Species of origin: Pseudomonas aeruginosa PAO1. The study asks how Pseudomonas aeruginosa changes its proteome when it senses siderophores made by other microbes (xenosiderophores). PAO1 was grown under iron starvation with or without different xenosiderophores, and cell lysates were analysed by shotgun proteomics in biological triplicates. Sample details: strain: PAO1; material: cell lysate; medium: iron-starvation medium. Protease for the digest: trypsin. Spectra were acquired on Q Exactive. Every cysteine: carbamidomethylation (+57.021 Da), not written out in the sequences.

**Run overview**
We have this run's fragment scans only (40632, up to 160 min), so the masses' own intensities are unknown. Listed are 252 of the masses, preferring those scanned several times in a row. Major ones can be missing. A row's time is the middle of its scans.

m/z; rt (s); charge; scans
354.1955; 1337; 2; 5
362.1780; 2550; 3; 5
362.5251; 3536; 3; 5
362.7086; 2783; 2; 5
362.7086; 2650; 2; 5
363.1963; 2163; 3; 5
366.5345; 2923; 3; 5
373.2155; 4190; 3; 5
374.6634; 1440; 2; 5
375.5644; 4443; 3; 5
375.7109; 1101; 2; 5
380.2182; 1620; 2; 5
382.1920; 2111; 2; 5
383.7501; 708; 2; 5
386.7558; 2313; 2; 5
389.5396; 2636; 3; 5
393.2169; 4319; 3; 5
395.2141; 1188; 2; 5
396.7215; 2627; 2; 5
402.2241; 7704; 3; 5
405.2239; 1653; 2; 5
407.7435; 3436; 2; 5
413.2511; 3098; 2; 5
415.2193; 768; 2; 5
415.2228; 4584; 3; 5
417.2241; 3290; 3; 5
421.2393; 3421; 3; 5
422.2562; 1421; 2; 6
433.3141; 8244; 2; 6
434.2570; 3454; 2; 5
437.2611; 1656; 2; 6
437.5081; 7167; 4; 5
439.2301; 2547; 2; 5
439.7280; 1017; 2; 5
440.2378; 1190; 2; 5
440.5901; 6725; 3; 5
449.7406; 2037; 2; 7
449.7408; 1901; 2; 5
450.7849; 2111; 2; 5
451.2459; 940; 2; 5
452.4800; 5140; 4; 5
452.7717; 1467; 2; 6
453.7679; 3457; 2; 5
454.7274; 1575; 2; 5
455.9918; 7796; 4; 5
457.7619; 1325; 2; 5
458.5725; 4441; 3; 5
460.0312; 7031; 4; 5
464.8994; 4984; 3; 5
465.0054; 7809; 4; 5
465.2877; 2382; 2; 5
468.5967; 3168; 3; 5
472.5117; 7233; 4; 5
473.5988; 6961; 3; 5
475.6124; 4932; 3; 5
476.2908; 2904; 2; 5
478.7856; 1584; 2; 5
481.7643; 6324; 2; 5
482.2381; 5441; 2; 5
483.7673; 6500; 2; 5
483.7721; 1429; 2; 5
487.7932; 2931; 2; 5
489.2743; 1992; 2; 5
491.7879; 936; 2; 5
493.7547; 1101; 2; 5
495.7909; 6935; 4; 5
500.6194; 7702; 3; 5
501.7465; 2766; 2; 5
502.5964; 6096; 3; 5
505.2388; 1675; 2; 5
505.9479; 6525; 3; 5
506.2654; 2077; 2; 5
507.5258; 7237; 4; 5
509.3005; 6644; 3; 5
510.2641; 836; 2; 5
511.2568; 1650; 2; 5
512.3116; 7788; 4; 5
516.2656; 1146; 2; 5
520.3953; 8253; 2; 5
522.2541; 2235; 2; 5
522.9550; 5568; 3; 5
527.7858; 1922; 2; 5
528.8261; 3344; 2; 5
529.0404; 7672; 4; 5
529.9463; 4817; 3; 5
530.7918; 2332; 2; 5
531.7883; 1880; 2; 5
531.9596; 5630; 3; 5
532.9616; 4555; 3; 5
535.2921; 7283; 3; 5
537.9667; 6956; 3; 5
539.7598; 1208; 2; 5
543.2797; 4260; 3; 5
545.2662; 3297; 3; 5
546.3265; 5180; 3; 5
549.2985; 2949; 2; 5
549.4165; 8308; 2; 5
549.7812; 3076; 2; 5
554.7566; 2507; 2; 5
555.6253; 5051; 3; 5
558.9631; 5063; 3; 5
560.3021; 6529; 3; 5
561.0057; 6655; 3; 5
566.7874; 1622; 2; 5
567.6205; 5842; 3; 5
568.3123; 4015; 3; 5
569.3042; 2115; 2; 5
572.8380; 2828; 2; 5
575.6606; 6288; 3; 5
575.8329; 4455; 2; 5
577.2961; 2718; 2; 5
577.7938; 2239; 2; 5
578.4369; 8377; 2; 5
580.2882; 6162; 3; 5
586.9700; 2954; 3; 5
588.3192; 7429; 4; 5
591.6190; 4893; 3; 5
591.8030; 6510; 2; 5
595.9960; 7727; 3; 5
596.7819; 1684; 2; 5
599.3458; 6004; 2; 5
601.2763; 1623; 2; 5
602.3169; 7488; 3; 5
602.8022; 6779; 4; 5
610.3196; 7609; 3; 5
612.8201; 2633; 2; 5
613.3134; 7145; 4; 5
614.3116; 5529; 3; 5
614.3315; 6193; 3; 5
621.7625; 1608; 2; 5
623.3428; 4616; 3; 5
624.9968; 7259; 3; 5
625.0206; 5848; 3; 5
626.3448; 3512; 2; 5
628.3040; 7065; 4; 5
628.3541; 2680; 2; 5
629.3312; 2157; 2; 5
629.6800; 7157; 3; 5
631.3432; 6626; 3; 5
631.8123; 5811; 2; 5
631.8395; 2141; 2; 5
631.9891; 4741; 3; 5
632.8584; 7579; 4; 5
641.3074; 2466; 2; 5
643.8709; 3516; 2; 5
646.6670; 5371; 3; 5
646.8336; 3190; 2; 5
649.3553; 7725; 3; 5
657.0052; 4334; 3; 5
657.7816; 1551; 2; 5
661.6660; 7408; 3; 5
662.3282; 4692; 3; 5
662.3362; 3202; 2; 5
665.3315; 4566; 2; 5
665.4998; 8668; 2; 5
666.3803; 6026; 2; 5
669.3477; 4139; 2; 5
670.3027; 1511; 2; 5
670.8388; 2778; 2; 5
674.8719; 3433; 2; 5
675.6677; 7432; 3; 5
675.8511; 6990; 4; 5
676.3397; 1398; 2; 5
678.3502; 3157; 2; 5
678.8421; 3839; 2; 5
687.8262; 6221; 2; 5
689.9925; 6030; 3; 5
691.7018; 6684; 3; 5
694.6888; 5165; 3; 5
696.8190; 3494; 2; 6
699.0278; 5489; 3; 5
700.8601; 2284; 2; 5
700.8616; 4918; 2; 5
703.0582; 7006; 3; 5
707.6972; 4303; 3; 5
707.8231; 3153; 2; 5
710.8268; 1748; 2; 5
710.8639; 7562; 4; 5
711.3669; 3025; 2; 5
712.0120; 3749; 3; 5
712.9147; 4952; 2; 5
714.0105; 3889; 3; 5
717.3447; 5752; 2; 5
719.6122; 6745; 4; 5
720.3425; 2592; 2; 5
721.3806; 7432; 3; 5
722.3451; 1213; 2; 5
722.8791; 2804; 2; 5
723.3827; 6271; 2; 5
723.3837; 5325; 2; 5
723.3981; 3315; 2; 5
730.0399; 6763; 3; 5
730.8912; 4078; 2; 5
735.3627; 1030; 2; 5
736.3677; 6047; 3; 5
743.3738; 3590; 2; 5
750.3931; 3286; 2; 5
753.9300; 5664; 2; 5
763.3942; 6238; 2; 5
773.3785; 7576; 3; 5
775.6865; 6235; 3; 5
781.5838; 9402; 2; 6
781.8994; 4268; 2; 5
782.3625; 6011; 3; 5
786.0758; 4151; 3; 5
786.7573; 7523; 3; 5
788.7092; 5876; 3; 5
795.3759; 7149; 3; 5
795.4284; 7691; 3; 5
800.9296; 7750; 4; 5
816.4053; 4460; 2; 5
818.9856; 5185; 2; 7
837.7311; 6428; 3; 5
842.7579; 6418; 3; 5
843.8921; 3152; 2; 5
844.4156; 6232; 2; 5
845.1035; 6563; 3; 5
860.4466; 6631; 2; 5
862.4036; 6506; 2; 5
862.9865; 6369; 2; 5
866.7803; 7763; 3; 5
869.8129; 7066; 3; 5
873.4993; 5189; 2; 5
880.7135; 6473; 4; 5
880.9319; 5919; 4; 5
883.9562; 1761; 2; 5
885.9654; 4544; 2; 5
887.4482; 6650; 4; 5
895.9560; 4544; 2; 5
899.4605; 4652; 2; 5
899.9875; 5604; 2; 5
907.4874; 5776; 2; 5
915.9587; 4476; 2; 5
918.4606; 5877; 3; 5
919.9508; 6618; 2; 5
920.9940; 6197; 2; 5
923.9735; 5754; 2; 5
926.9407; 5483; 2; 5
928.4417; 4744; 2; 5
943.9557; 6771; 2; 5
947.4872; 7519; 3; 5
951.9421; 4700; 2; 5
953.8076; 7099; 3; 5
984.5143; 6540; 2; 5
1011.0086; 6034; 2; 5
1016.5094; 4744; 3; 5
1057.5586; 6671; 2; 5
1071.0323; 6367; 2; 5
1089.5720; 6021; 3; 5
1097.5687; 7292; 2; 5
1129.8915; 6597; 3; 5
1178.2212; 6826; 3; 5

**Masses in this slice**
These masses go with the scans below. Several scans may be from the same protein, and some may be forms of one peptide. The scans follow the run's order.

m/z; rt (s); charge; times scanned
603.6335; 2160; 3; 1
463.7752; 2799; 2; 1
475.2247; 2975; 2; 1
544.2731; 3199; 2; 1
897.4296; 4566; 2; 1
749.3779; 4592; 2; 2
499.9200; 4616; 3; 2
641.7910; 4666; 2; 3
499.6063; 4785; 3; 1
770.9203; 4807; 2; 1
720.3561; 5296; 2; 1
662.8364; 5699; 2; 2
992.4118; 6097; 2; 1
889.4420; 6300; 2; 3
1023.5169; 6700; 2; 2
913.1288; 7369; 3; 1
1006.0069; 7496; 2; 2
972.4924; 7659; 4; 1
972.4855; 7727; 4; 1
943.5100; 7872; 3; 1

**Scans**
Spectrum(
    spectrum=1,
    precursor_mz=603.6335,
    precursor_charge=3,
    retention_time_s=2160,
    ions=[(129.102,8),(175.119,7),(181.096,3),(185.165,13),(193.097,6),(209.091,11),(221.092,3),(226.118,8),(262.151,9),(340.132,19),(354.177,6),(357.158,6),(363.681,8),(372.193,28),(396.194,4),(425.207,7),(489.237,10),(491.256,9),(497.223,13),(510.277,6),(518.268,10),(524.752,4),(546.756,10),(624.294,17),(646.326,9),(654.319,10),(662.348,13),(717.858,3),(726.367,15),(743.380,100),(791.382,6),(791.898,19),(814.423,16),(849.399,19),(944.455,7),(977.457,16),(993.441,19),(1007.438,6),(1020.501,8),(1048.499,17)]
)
Assigned peaks: 175.119 [y1]; 262.151 [y2]; 518.268 [y4]; 646.326 [y5]; 743.380 [y6]; 372.193 [y6 2+]; 814.423 [y7]; 662.348 [y11 2+]; 791.898 [y13 2+]; 363.681 [y6-NH3 2+]; 717.858 [y12-NH3 2+]; 209.091 [b2-H2O]; 340.132 [b3-H2O]; 624.294 [b5-H2O]; 849.399 [b7-H2O]; 425.207 [b7-H2O 2+]; 977.457 [b8-H2O]; 489.237 [b8-H2O 2+]; 1048.499 [b9-H2O]; 524.752 [b9-H2O 2+]; 226.118 [internal PQ]; 354.177 [internal PQQ]; 357.158 [internal PMQ]; 510.277 [internal QRPQ]
Rank 1: EPMQRPQQAPQQQSR
Conf.: 0.90

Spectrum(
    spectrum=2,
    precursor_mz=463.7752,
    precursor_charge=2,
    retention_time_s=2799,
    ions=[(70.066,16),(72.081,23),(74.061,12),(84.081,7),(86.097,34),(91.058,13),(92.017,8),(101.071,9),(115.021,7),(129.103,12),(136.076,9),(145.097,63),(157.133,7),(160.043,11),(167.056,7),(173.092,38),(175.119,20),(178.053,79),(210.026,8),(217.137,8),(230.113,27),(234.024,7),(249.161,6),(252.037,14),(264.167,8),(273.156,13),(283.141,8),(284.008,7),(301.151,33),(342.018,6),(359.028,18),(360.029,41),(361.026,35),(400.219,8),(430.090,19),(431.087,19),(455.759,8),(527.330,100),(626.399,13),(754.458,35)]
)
Assigned peaks: 175.119 [y1]; 527.330 [y5]; 264.167 [y5 2+]; 626.399 [y6]; 754.458 [y8]; 173.092 [b2]; 230.113 [b3]; 301.151 [b4]; 400.219 [b5]; 283.141 [b4-H2O]; 74.061 [a1]; 145.097 [a2]; 273.156 [a4]; 70.066 [immonium P]; 72.081 [immonium V]; 86.097 [immonium L/I]
Rank 1: TAGAVPIAAR
Conf.: 0.99

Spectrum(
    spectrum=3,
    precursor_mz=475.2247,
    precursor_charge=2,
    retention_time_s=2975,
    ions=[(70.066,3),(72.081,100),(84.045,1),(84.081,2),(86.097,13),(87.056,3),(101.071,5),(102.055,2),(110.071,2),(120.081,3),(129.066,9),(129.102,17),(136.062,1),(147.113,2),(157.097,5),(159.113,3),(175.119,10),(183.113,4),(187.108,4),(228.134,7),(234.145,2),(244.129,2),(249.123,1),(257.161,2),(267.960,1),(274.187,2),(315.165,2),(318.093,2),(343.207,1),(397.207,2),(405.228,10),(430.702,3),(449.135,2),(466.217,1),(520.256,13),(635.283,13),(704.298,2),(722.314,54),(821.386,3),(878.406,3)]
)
Assigned peaks: 175.119 [y1]; 274.187 [y2]; 405.228 [y3]; 520.256 [y4]; 635.283 [y5]; 722.314 [y6]; 821.386 [y7]; 878.406 [y8]; 129.066 [b2]; 228.134 [b3]; 315.165 [b4]; 257.161 [y2-NH3]; 704.298 [y6-H2O]; 430.702 [y8-H2O 2+]; 101.071 [a2]; 466.217 [precursor-H2O 2+]; 129.102 [internal GV-CO]; 157.097 [internal GV]; 159.113 [internal VS-CO]; 187.108 [internal VS]; 244.129 [internal GVS]; 318.093 [internal SDD]; 449.135 [internal SDDM]; 72.081 [immonium V]
Rank 1: AGVSDDMVR
Conf.: 0.99

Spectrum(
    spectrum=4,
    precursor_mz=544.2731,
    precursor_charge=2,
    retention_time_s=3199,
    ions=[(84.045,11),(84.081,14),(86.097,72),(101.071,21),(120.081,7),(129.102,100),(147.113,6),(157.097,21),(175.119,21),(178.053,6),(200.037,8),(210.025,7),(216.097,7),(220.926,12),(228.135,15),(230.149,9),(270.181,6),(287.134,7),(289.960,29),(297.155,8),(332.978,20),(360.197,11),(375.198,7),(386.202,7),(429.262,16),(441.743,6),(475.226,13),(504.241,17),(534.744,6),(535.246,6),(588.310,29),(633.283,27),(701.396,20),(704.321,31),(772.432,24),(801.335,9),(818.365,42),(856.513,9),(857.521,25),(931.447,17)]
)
Assigned peaks: 175.119 [y1]; 375.198 [y3]; 504.241 [y4]; 633.283 [y5]; 704.321 [y6]; 818.365 [y7]; 931.447 [y8]; 157.097 [b2]; 270.181 [b3]; 287.134 [y2-NH3]; 801.335 [y7-NH3]; 129.102 [a2]; 228.135 [internal LN]; 84.045 [immonium E-H2O]; 86.097 [immonium L/I]
Rank 1: GVLNAEEAER
Conf.: 0.99
Probably mixed in: VSQAIIDNAR [z=2] - 360.197 [y3]; 386.202 [b4]; 475.226 [y4]; 588.310 [y5]; 701.396 [y6]; 772.432 [y7]

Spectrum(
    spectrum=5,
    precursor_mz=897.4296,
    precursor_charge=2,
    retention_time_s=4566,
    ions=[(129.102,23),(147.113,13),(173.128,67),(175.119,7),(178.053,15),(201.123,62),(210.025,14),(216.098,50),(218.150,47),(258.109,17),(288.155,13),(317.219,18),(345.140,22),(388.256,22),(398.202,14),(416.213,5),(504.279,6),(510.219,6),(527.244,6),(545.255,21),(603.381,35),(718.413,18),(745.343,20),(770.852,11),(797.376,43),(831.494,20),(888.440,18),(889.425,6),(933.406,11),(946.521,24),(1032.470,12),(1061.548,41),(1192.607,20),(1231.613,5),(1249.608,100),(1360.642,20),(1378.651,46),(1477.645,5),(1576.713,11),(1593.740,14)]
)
Assigned peaks: 147.113 [y1]; 218.150 [y2]; 317.219 [y3]; 388.256 [y4]; 603.381 [y6]; 718.413 [y7]; 831.494 [y8]; 946.521 [y9]; 1061.548 [y10]; 1249.608 [y12]; 1378.651 [y13]; 1593.740 [y15]; 797.376 [y15 2+]; 201.123 [b2]; 288.155 [b3]; 416.213 [b4]; 545.255 [b5]; 1477.645 [b14]; 1576.713 [b15]; 129.102 [y1-H2O]; 1360.642 [y13-H2O]; 745.343 [y14-NH3 2+]; 398.202 [b4-H2O]; 527.244 [b5-H2O]; 173.128 [a2]; 216.098 [internal SQ]; 258.109 [internal QE]; 345.140 [internal SQE]
Rank 1: SLSQEGMDDLDSKAVAK
Conf.: 0.99

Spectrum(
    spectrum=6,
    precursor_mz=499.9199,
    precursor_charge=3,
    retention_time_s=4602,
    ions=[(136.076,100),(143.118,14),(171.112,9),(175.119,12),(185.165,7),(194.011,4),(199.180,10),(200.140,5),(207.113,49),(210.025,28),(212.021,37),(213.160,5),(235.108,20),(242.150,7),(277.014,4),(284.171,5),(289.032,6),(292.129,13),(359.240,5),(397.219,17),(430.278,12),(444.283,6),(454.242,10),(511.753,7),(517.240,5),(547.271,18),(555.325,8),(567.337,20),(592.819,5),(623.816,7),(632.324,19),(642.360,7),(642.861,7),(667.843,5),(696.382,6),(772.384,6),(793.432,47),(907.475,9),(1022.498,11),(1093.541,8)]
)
Assigned peaks: 175.119 [y1]; 359.240 [y3]; 430.278 [y4]; 567.337 [y5]; 284.171 [y5 2+]; 696.382 [y6]; 793.432 [y7]; 397.219 [y7 2+]; 907.475 [y8]; 454.242 [y8 2+]; 1022.498 [y9]; 511.753 [y9 2+]; 1093.541 [y10]; 547.271 [y10 2+]; 632.324 [y12 2+]; 667.843 [y13 2+]; 235.108 [b2]; 292.129 [b3]; 623.816 [y12-NH3 2+]; 207.113 [a2]; 143.118 [internal GL-CO]; 171.112 [internal GL]; 242.150 [internal AGL]; 136.076 [immonium Y]
Rank 1: YAGLADNPEHALAR
Conf.: 0.99

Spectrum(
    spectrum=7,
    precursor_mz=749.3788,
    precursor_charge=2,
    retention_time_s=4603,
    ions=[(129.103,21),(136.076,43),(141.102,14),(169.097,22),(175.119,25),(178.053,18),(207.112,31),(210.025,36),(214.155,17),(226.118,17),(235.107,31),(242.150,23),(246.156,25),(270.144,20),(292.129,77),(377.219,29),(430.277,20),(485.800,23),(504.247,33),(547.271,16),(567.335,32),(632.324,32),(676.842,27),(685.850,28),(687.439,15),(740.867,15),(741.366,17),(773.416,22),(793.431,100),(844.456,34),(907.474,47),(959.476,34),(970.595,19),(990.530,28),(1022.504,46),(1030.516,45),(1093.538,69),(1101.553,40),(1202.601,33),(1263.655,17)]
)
The same neutral mass as scan 6, at another charge and at about the same time. The peaks in common include that scan's y4, y5, y7, y8, y9, y10, y10 2+ and y12 2+.
Assigned peaks: 175.119 [y1]; 246.156 [y2]; 430.277 [y4]; 567.335 [y5]; 793.431 [y7]; 907.474 [y8]; 1022.504 [y9]; 1093.538 [y10]; 547.271 [y10 2+]; 632.324 [y12 2+]; 235.107 [b2]; 292.129 [b3]; 207.112 [a2]; 740.867 [precursor-NH3 2+]; 242.150 [internal AGL]; 136.076 [immonium Y]; 741.366 [precursor-NH3 2+ 13C]
Rank 1: YAGLADNPEHALAR
Conf.: 0.99

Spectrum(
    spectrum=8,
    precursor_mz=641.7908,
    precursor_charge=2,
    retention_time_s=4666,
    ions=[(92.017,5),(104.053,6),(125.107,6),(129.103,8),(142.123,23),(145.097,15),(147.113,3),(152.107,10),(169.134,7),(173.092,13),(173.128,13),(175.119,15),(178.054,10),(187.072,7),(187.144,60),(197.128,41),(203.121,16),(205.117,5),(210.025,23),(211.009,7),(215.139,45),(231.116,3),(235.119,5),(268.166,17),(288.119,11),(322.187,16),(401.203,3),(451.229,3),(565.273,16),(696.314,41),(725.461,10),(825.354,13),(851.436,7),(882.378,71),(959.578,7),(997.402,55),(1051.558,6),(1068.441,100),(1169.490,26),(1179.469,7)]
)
Assigned peaks: 175.119 [y1]; 322.187 [y2]; 451.229 [y3]; 565.273 [y4]; 696.314 [y5]; 825.354 [y6]; 882.378 [y7]; 997.402 [y8]; 1068.441 [y9]; 1169.490 [y10]; 215.139 [b2]; 401.203 [b4]; 197.128 [b2-H2O]; 268.166 [b3-H2O]; 187.144 [a2]; 145.097 [internal TA-CO]; 173.092 [internal TA]; 187.072 [internal AD]; 288.119 [internal TAD]; 104.053 [immonium M]
Rank 1: LTADGEMNEFR
Conf.: 0.99

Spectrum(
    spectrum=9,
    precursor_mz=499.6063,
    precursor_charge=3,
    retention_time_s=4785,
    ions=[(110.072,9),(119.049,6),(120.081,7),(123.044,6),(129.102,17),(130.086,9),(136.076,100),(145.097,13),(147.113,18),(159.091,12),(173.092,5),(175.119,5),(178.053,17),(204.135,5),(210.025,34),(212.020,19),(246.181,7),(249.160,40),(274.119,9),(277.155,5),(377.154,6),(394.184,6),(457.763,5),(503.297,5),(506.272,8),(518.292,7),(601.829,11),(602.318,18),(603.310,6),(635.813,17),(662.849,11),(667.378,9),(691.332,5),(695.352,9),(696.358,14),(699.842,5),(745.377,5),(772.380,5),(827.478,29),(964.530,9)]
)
Assigned peaks: 147.113 [y1]; 246.181 [y2]; 503.297 [y4]; 827.478 [y7]; 964.530 [y8]; 667.378 [y11 2+]; 277.155 [b2]; 129.102 [y1-H2O]; 130.086 [y1-NH3]; 602.318 [y10-NH3 2+]; 249.160 [a2]; 394.184 [internal QQH]; 110.072 [immonium H]; 136.076 [immonium Y]; 159.091 [immonium W]
Rank 1: YLQQHPQVAWVK
Conf.: 0.99

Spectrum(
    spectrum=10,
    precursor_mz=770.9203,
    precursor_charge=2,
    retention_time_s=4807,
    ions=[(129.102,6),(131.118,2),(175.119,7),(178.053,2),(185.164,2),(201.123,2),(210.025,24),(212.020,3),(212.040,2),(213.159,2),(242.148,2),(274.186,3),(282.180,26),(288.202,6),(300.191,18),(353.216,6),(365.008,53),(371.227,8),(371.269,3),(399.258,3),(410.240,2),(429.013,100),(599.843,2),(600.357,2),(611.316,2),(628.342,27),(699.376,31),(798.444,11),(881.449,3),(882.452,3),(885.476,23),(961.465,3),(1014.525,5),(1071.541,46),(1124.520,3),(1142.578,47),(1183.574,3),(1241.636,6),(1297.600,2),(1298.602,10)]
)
Assigned peaks: 175.119 [y1]; 628.342 [y6]; 699.376 [y7]; 798.444 [y8]; 885.476 [y9]; 1014.525 [y10]; 1071.541 [y11]; 1142.578 [y12]; 1241.636 [y13]; 300.191 [b3]; 399.258 [b4]; 611.316 [y6-NH3]; 282.180 [b3-H2O]; 185.164 [internal LV-CO]; 201.123 [internal SL]; 213.159 [internal LV]; 371.227 [internal SLVA]
Rank 1: VSLVAGESVAPGAVER
Conf.: 0.99

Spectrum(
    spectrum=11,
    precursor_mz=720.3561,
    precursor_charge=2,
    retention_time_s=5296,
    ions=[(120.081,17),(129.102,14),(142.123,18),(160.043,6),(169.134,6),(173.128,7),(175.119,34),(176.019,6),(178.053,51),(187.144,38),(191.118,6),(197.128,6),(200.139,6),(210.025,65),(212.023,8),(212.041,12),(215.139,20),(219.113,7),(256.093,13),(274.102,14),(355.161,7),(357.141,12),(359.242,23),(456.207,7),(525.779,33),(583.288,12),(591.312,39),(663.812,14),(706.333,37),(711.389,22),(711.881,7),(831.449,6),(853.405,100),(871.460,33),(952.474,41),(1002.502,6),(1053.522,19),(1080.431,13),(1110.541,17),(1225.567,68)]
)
Assigned peaks: 175.119 [y1]; 591.312 [y5]; 706.333 [y6]; 853.405 [y7]; 952.474 [y8]; 1053.522 [y9]; 1110.541 [y10]; 1225.567 [y11]; 663.812 [y12 2+]; 215.139 [b2]; 197.128 [b2-H2O]; 187.144 [a2]; 256.093 [internal TDG-H2O]; 274.102 [internal TDG]; 120.081 [immonium F]
Rank 1: LTDGTVFDSSIER
Conf.: 0.99

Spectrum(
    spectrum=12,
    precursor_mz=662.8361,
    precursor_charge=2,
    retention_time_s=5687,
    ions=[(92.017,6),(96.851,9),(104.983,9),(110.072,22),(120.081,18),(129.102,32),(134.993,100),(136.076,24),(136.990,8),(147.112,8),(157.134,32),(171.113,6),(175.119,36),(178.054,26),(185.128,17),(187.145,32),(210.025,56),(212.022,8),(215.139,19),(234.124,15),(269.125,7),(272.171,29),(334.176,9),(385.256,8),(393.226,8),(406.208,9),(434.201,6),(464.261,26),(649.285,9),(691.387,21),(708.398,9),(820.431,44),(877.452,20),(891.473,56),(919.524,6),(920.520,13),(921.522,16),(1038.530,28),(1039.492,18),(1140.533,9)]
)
Assigned peaks: 175.119 [y1]; 393.226 [y3]; 464.261 [y4]; 691.387 [y6]; 820.431 [y7]; 891.473 [y8]; 1038.530 [y9]; 434.201 [b4]; 269.125 [b3-H2O]; 406.208 [a4]; 120.081 [immonium F]
Rank 1: ATNFAENIAFAR
Conf.: 0.99

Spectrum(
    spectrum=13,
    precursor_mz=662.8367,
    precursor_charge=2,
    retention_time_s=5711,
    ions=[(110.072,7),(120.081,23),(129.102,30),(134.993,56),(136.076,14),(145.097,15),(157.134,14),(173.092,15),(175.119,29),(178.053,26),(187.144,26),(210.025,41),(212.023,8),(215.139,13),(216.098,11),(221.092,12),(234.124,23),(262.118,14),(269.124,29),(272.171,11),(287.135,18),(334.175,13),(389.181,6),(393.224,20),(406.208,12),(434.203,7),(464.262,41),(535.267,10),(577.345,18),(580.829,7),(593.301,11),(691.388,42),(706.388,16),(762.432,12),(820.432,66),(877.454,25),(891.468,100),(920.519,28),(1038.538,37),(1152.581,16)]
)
The same precursor as scan 12 and at about the same time. The peaks in common include that scan's b4, y1, y3, y4, y6, y7, y8 and y9.
Assigned peaks: 175.119 [y1]; 393.224 [y3]; 464.262 [y4]; 577.345 [y5]; 691.388 [y6]; 820.432 [y7]; 891.468 [y8]; 1038.538 [y9]; 1152.581 [y10]; 173.092 [b2]; 287.135 [b3]; 434.203 [b4]; 269.124 [b3-H2O]; 145.097 [a2]; 406.208 [a4]; 216.098 [internal TN]; 234.124 [internal NF-CO]; 262.118 [internal NF]; 120.081 [immonium F]
Rank 1: ATNFAENIAFAR
Conf.: 0.99

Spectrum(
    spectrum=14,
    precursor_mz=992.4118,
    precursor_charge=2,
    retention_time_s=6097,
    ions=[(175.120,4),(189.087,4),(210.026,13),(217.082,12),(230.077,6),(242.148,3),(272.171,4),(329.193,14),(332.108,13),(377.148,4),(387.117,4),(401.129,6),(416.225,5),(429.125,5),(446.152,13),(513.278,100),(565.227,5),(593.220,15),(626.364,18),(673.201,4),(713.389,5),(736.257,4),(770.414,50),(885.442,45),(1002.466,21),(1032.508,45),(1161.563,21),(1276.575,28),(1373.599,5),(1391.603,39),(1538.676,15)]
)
Assigned peaks: 175.120 [y1]; 272.171 [y2]; 329.193 [y3]; 416.225 [y4]; 513.278 [y5]; 626.364 [y6]; 713.389 [y7]; 770.414 [y8]; 885.442 [y9]; 1032.508 [y10]; 1161.563 [y11]; 1276.575 [y12]; 1391.603 [y13]; 1538.676 [y14]; 217.082 [b2]; 332.108 [b3]; 446.152 [b4]; 593.220 [b5]; 1373.599 [y13-H2O]; 429.125 [b4-NH3]; 189.087 [a2]; 565.227 [a5]; 230.077 [internal DN]; 377.148 [internal DNF]
Rank 1: SEDNFDDEFDGSLPSGPR
Conf.: 0.99

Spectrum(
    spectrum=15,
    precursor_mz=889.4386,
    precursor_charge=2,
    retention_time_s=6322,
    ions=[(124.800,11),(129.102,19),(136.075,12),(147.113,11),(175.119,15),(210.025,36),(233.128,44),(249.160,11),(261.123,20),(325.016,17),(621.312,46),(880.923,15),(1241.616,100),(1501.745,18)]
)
Assigned peaks: nothing assigned
Rank 1: no reliable match

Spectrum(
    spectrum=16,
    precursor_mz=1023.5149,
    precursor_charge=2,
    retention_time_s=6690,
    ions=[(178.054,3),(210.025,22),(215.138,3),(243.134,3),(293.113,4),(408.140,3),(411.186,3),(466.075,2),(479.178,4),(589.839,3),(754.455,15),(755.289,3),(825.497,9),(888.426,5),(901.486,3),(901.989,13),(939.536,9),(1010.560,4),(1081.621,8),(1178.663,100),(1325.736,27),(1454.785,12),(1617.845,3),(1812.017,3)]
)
Assigned peaks: 754.455 [y7]; 825.497 [y8]; 939.536 [y9]; 1010.560 [y10]; 1081.621 [y11]; 1178.663 [y12]; 589.839 [y12 2+]; 1325.736 [y13]; 1454.785 [y14]; 1617.845 [y15]; 243.134 [b2]; 411.186 [b4-H2O]; 215.138 [a2]; 293.113 [internal YE]; 408.140 [internal DYE]; 479.178 [internal ADYE]
Rank 1: ELADYEFPAANAPIVQAAR
Conf.: 0.99

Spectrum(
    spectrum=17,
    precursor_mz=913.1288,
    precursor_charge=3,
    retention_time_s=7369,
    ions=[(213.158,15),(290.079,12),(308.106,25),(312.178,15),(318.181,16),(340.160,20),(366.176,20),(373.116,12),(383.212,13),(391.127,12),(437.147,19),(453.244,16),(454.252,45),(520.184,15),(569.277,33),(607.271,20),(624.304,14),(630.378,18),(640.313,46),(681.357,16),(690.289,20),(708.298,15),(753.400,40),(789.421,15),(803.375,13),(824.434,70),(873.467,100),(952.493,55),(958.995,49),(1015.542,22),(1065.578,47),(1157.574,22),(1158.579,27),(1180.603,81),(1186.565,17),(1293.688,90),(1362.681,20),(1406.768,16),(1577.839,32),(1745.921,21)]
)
Assigned peaks: 312.178 [y2]; 383.212 [y3]; 454.252 [y4]; 569.277 [y5]; 640.313 [y6]; 753.400 [y7]; 824.434 [y8]; 952.493 [y9]; 1065.578 [y10]; 1180.603 [y11]; 1293.688 [y12]; 1406.768 [y13]; 1577.839 [y15]; 789.421 [y15 2+]; 1745.921 [y17]; 873.467 [y17 2+]; 958.995 [y19 2+]; 1015.542 [y20 2+]; 318.181 [b3]; 708.298 [b6]; 690.289 [b6-H2O]; 803.375 [b7-H2O]; 290.079 [internal CE]; 308.106 [internal FC]; 340.160 [internal GNPA]; 373.116 [internal CET-H2O]; 391.127 [internal CET]; 437.147 [internal FCE]; 453.244 [internal PAGNI]
Rank 1: AVFCETIGNPAGNIIDLQALADAAHR
Conf.: 0.99

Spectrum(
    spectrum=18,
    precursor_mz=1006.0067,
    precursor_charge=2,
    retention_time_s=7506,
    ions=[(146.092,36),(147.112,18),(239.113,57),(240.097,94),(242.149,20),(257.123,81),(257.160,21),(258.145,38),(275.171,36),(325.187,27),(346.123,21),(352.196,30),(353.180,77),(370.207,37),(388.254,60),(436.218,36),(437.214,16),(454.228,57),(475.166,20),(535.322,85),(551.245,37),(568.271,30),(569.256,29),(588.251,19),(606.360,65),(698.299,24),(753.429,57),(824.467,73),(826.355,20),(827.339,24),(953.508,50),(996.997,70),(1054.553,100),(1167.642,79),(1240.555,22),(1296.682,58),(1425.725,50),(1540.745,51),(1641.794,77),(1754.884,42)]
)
Assigned peaks: 147.112 [y1]; 275.171 [y2]; 388.254 [y3]; 535.322 [y4]; 606.360 [y5]; 753.429 [y6]; 824.467 [y7]; 953.508 [y8]; 1054.553 [y9]; 1167.642 [y10]; 1296.682 [y11]; 1425.725 [y12]; 1540.745 [y13]; 1641.794 [y14]; 1754.884 [y15]; 257.123 [b2]; 370.207 [b3]; 257.160 [y2-H2O]; 258.145 [y2-NH3]; 239.113 [b2-H2O]; 240.097 [b2-NH3]; 352.196 [b3-H2O]; 353.180 [b3-NH3]; 454.228 [b4-NH3]; 568.271 [b5-H2O]; 569.256 [b5-NH3]; 698.299 [b6-NH3]; 826.355 [b7-H2O]; 827.339 [b7-NH3]; 1240.555 [b11-H2O]; 996.997 [precursor-H2O 2+]; 242.149 [internal QL]; 346.123 [internal TDE]; 437.214 [internal AFAF]; 475.166 [internal TDEE]
Rank 1: QQLTDEELTEAFAFLQK
Conf.: 0.99

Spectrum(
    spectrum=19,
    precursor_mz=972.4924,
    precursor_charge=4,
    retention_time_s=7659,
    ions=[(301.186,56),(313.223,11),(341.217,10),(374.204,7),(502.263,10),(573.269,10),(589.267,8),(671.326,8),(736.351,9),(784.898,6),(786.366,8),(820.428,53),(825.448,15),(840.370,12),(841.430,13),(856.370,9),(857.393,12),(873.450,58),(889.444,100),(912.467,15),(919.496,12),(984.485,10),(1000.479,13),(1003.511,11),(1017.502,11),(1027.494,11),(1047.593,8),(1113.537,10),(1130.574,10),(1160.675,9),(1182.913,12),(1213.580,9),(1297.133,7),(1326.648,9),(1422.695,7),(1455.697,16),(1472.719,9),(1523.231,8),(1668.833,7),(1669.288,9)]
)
Assigned peaks: 820.428 [y7]; 919.496 [y8]; 1047.593 [y9]; 1160.675 [y10]; 1130.574 [y20 2+]; 1297.133 [y23 2+]; 1472.719 [y26 2+]; 1523.231 [y27 2+]; 1182.913 [y31 3+]; 341.217 [b4]; 825.448 [b8-NH3]; 313.223 [a4]; 374.204 [internal PIY]; 502.263 [internal PIYQ]
Rank 1: AVAVPIYQTTSYAFDDTQHGADLFDLKVPGNIYTR
Conf.: 0.90

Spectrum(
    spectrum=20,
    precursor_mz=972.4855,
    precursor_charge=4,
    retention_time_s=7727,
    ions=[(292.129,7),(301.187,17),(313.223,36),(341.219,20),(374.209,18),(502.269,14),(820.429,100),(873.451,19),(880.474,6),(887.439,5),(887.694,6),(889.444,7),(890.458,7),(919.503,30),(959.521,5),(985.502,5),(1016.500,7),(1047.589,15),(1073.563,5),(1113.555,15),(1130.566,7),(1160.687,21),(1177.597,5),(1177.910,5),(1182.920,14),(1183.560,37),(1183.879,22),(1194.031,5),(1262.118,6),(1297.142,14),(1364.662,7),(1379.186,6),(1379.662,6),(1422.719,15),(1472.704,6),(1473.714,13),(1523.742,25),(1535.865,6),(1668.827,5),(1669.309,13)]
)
Same precursor as scan 19. Recurring here: that scan's y7, y8, y9, y10, y20 2+, y23 2+, y26 2+ and y31 3+.
Assigned peaks: 820.429 [y7]; 919.503 [y8]; 1047.589 [y9]; 1160.687 [y10]; 1535.865 [y13]; 1130.566 [y20 2+]; 1297.142 [y23 2+]; 1472.704 [y26 2+]; 1668.827 [y29 2+]; 1182.920 [y31 3+]; 341.219 [b4]; 313.223 [a4]; 292.129 [internal YQ]; 374.209 [internal PIY]; 502.269 [internal PIYQ]
Rank 1: AVAVPIYQTTSYAFDDTQHGADLFDLKVPGNIYTR
Conf.: 0.90

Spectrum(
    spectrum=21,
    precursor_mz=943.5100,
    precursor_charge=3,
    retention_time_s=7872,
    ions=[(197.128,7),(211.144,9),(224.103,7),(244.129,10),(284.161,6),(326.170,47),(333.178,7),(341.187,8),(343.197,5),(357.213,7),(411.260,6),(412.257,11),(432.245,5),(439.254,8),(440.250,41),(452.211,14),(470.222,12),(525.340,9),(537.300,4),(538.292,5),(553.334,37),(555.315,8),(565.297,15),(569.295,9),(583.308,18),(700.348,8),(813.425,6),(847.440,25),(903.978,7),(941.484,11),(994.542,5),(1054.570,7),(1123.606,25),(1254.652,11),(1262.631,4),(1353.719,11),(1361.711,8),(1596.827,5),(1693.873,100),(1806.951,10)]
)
Assigned peaks: 333.178 [y3]; 432.245 [y4]; 569.295 [y5]; 700.348 [y6]; 813.425 [y7]; 941.484 [y8]; 1054.570 [y9]; 1254.652 [y11]; 1353.719 [y12]; 1596.827 [y14]; 1693.873 [y15]; 847.440 [y15 2+]; 1806.951 [y16]; 903.978 [y16 2+]; 1123.606 [y21 2+]; 470.222 [b5]; 583.308 [b6]; 224.103 [b3-H2O]; 452.211 [b5-H2O]; 565.297 [b6-H2O]; 555.315 [a6]; 197.128 [internal PV]; 211.144 [internal PI]; 244.129 [internal VSG]; 284.161 [internal PVS]; 326.170 [internal PID]; 343.197 [internal VSGV]; 357.213 [internal SGVI]; 439.254 [internal PIDL]; 440.250 [internal PVSGV]; 553.334 [internal PVSGVI]
Rank 1: GSPIDLPVSGVIPGWVEALQLMHVGEK
Conf.: 0.99

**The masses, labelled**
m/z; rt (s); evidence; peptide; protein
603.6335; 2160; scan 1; EPMQRPQQAPQQQSR; -
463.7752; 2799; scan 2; TAGAVPIAAR; Phospholipid/glycerol acyltransferase domain-containing protein (Q9HYX4)
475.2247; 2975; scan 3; AGVSDDMVR; metY
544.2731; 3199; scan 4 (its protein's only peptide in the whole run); GVLNAEEAER; tusD (rests on one peptide)
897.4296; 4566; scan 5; SLSQEGMDDLDSKAVAK; Peptidyl-prolyl cis-trans isomerase (Q9HYX8)
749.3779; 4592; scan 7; YAGLADNPEHALAR; metY
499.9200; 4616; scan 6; YAGLADNPEHALAR; metY
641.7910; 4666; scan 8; LTADGEMNEFR; Phospholipid/glycerol acyltransferase domain-containing protein (Q9HYX4)
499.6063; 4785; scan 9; YLQQHPQVAWVK; metY
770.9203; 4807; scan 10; VSLVAGESVAPGAVER; Phospholipid/glycerol acyltransferase domain-containing protein (Q9HYX4)
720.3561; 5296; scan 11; LTDGTVFDSSIER; Peptidyl-prolyl cis-trans isomerase (Q9HYX8)
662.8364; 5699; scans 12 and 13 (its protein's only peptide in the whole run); ATNFAENIAFAR; DUF218 domain-containing protein (Q9I249) (rests on one peptide)
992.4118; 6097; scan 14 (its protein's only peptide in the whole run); SEDNFDDEFDGSLPSGPR; rnt (rests on one peptide)
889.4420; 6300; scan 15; not assigned; -
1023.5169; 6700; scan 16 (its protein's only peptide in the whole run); ELADYEFPAANAPIVQAAR; 8-oxo-dGTP diphosphatase (Q9HW06) (rests on one peptide)
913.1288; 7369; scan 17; AVFCETIGNPAGNIIDLQALADAAHR; metY
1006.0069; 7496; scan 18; QQLTDEELTEAFAFLQK; Peptidyl-prolyl cis-trans isomerase (Q9HYX8)
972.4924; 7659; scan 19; AVAVPIYQTTSYAFDDTQHGADLFDLKVPGNIYTR; metY
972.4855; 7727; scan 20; AVAVPIYQTTSYAFDDTQHGADLFDLKVPGNIYTR; metY
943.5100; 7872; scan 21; GSPIDLPVSGVIPGWVEALQLMHVGEK; Peptidyl-prolyl cis-trans isomerase (Q9HYX8)

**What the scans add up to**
- Scans 2, 8 and 10: 3 peptides of Phospholipid/glycerol acyltransferase domain-containing protein (PA3267, Q9HYX4). These scans cover residues 500-509, 541-551 and 594-609 of its 624 residues.
- Scans 3, 6, 7, 9, 17, 19 and 20: 5 peptides of Homocysteine synthase (metY, Q9HUE4). These scans cover residues 20-54, 146-171, 304-329 and 393-401 of its 425 residues.
- Scans 5, 11, 18 and 21: 4 peptides of Peptidyl-prolyl cis-trans isomerase (PA3262, Q9HYX8). These scans cover residues 46-62, 73-89 and 153-192 of its 253 residues.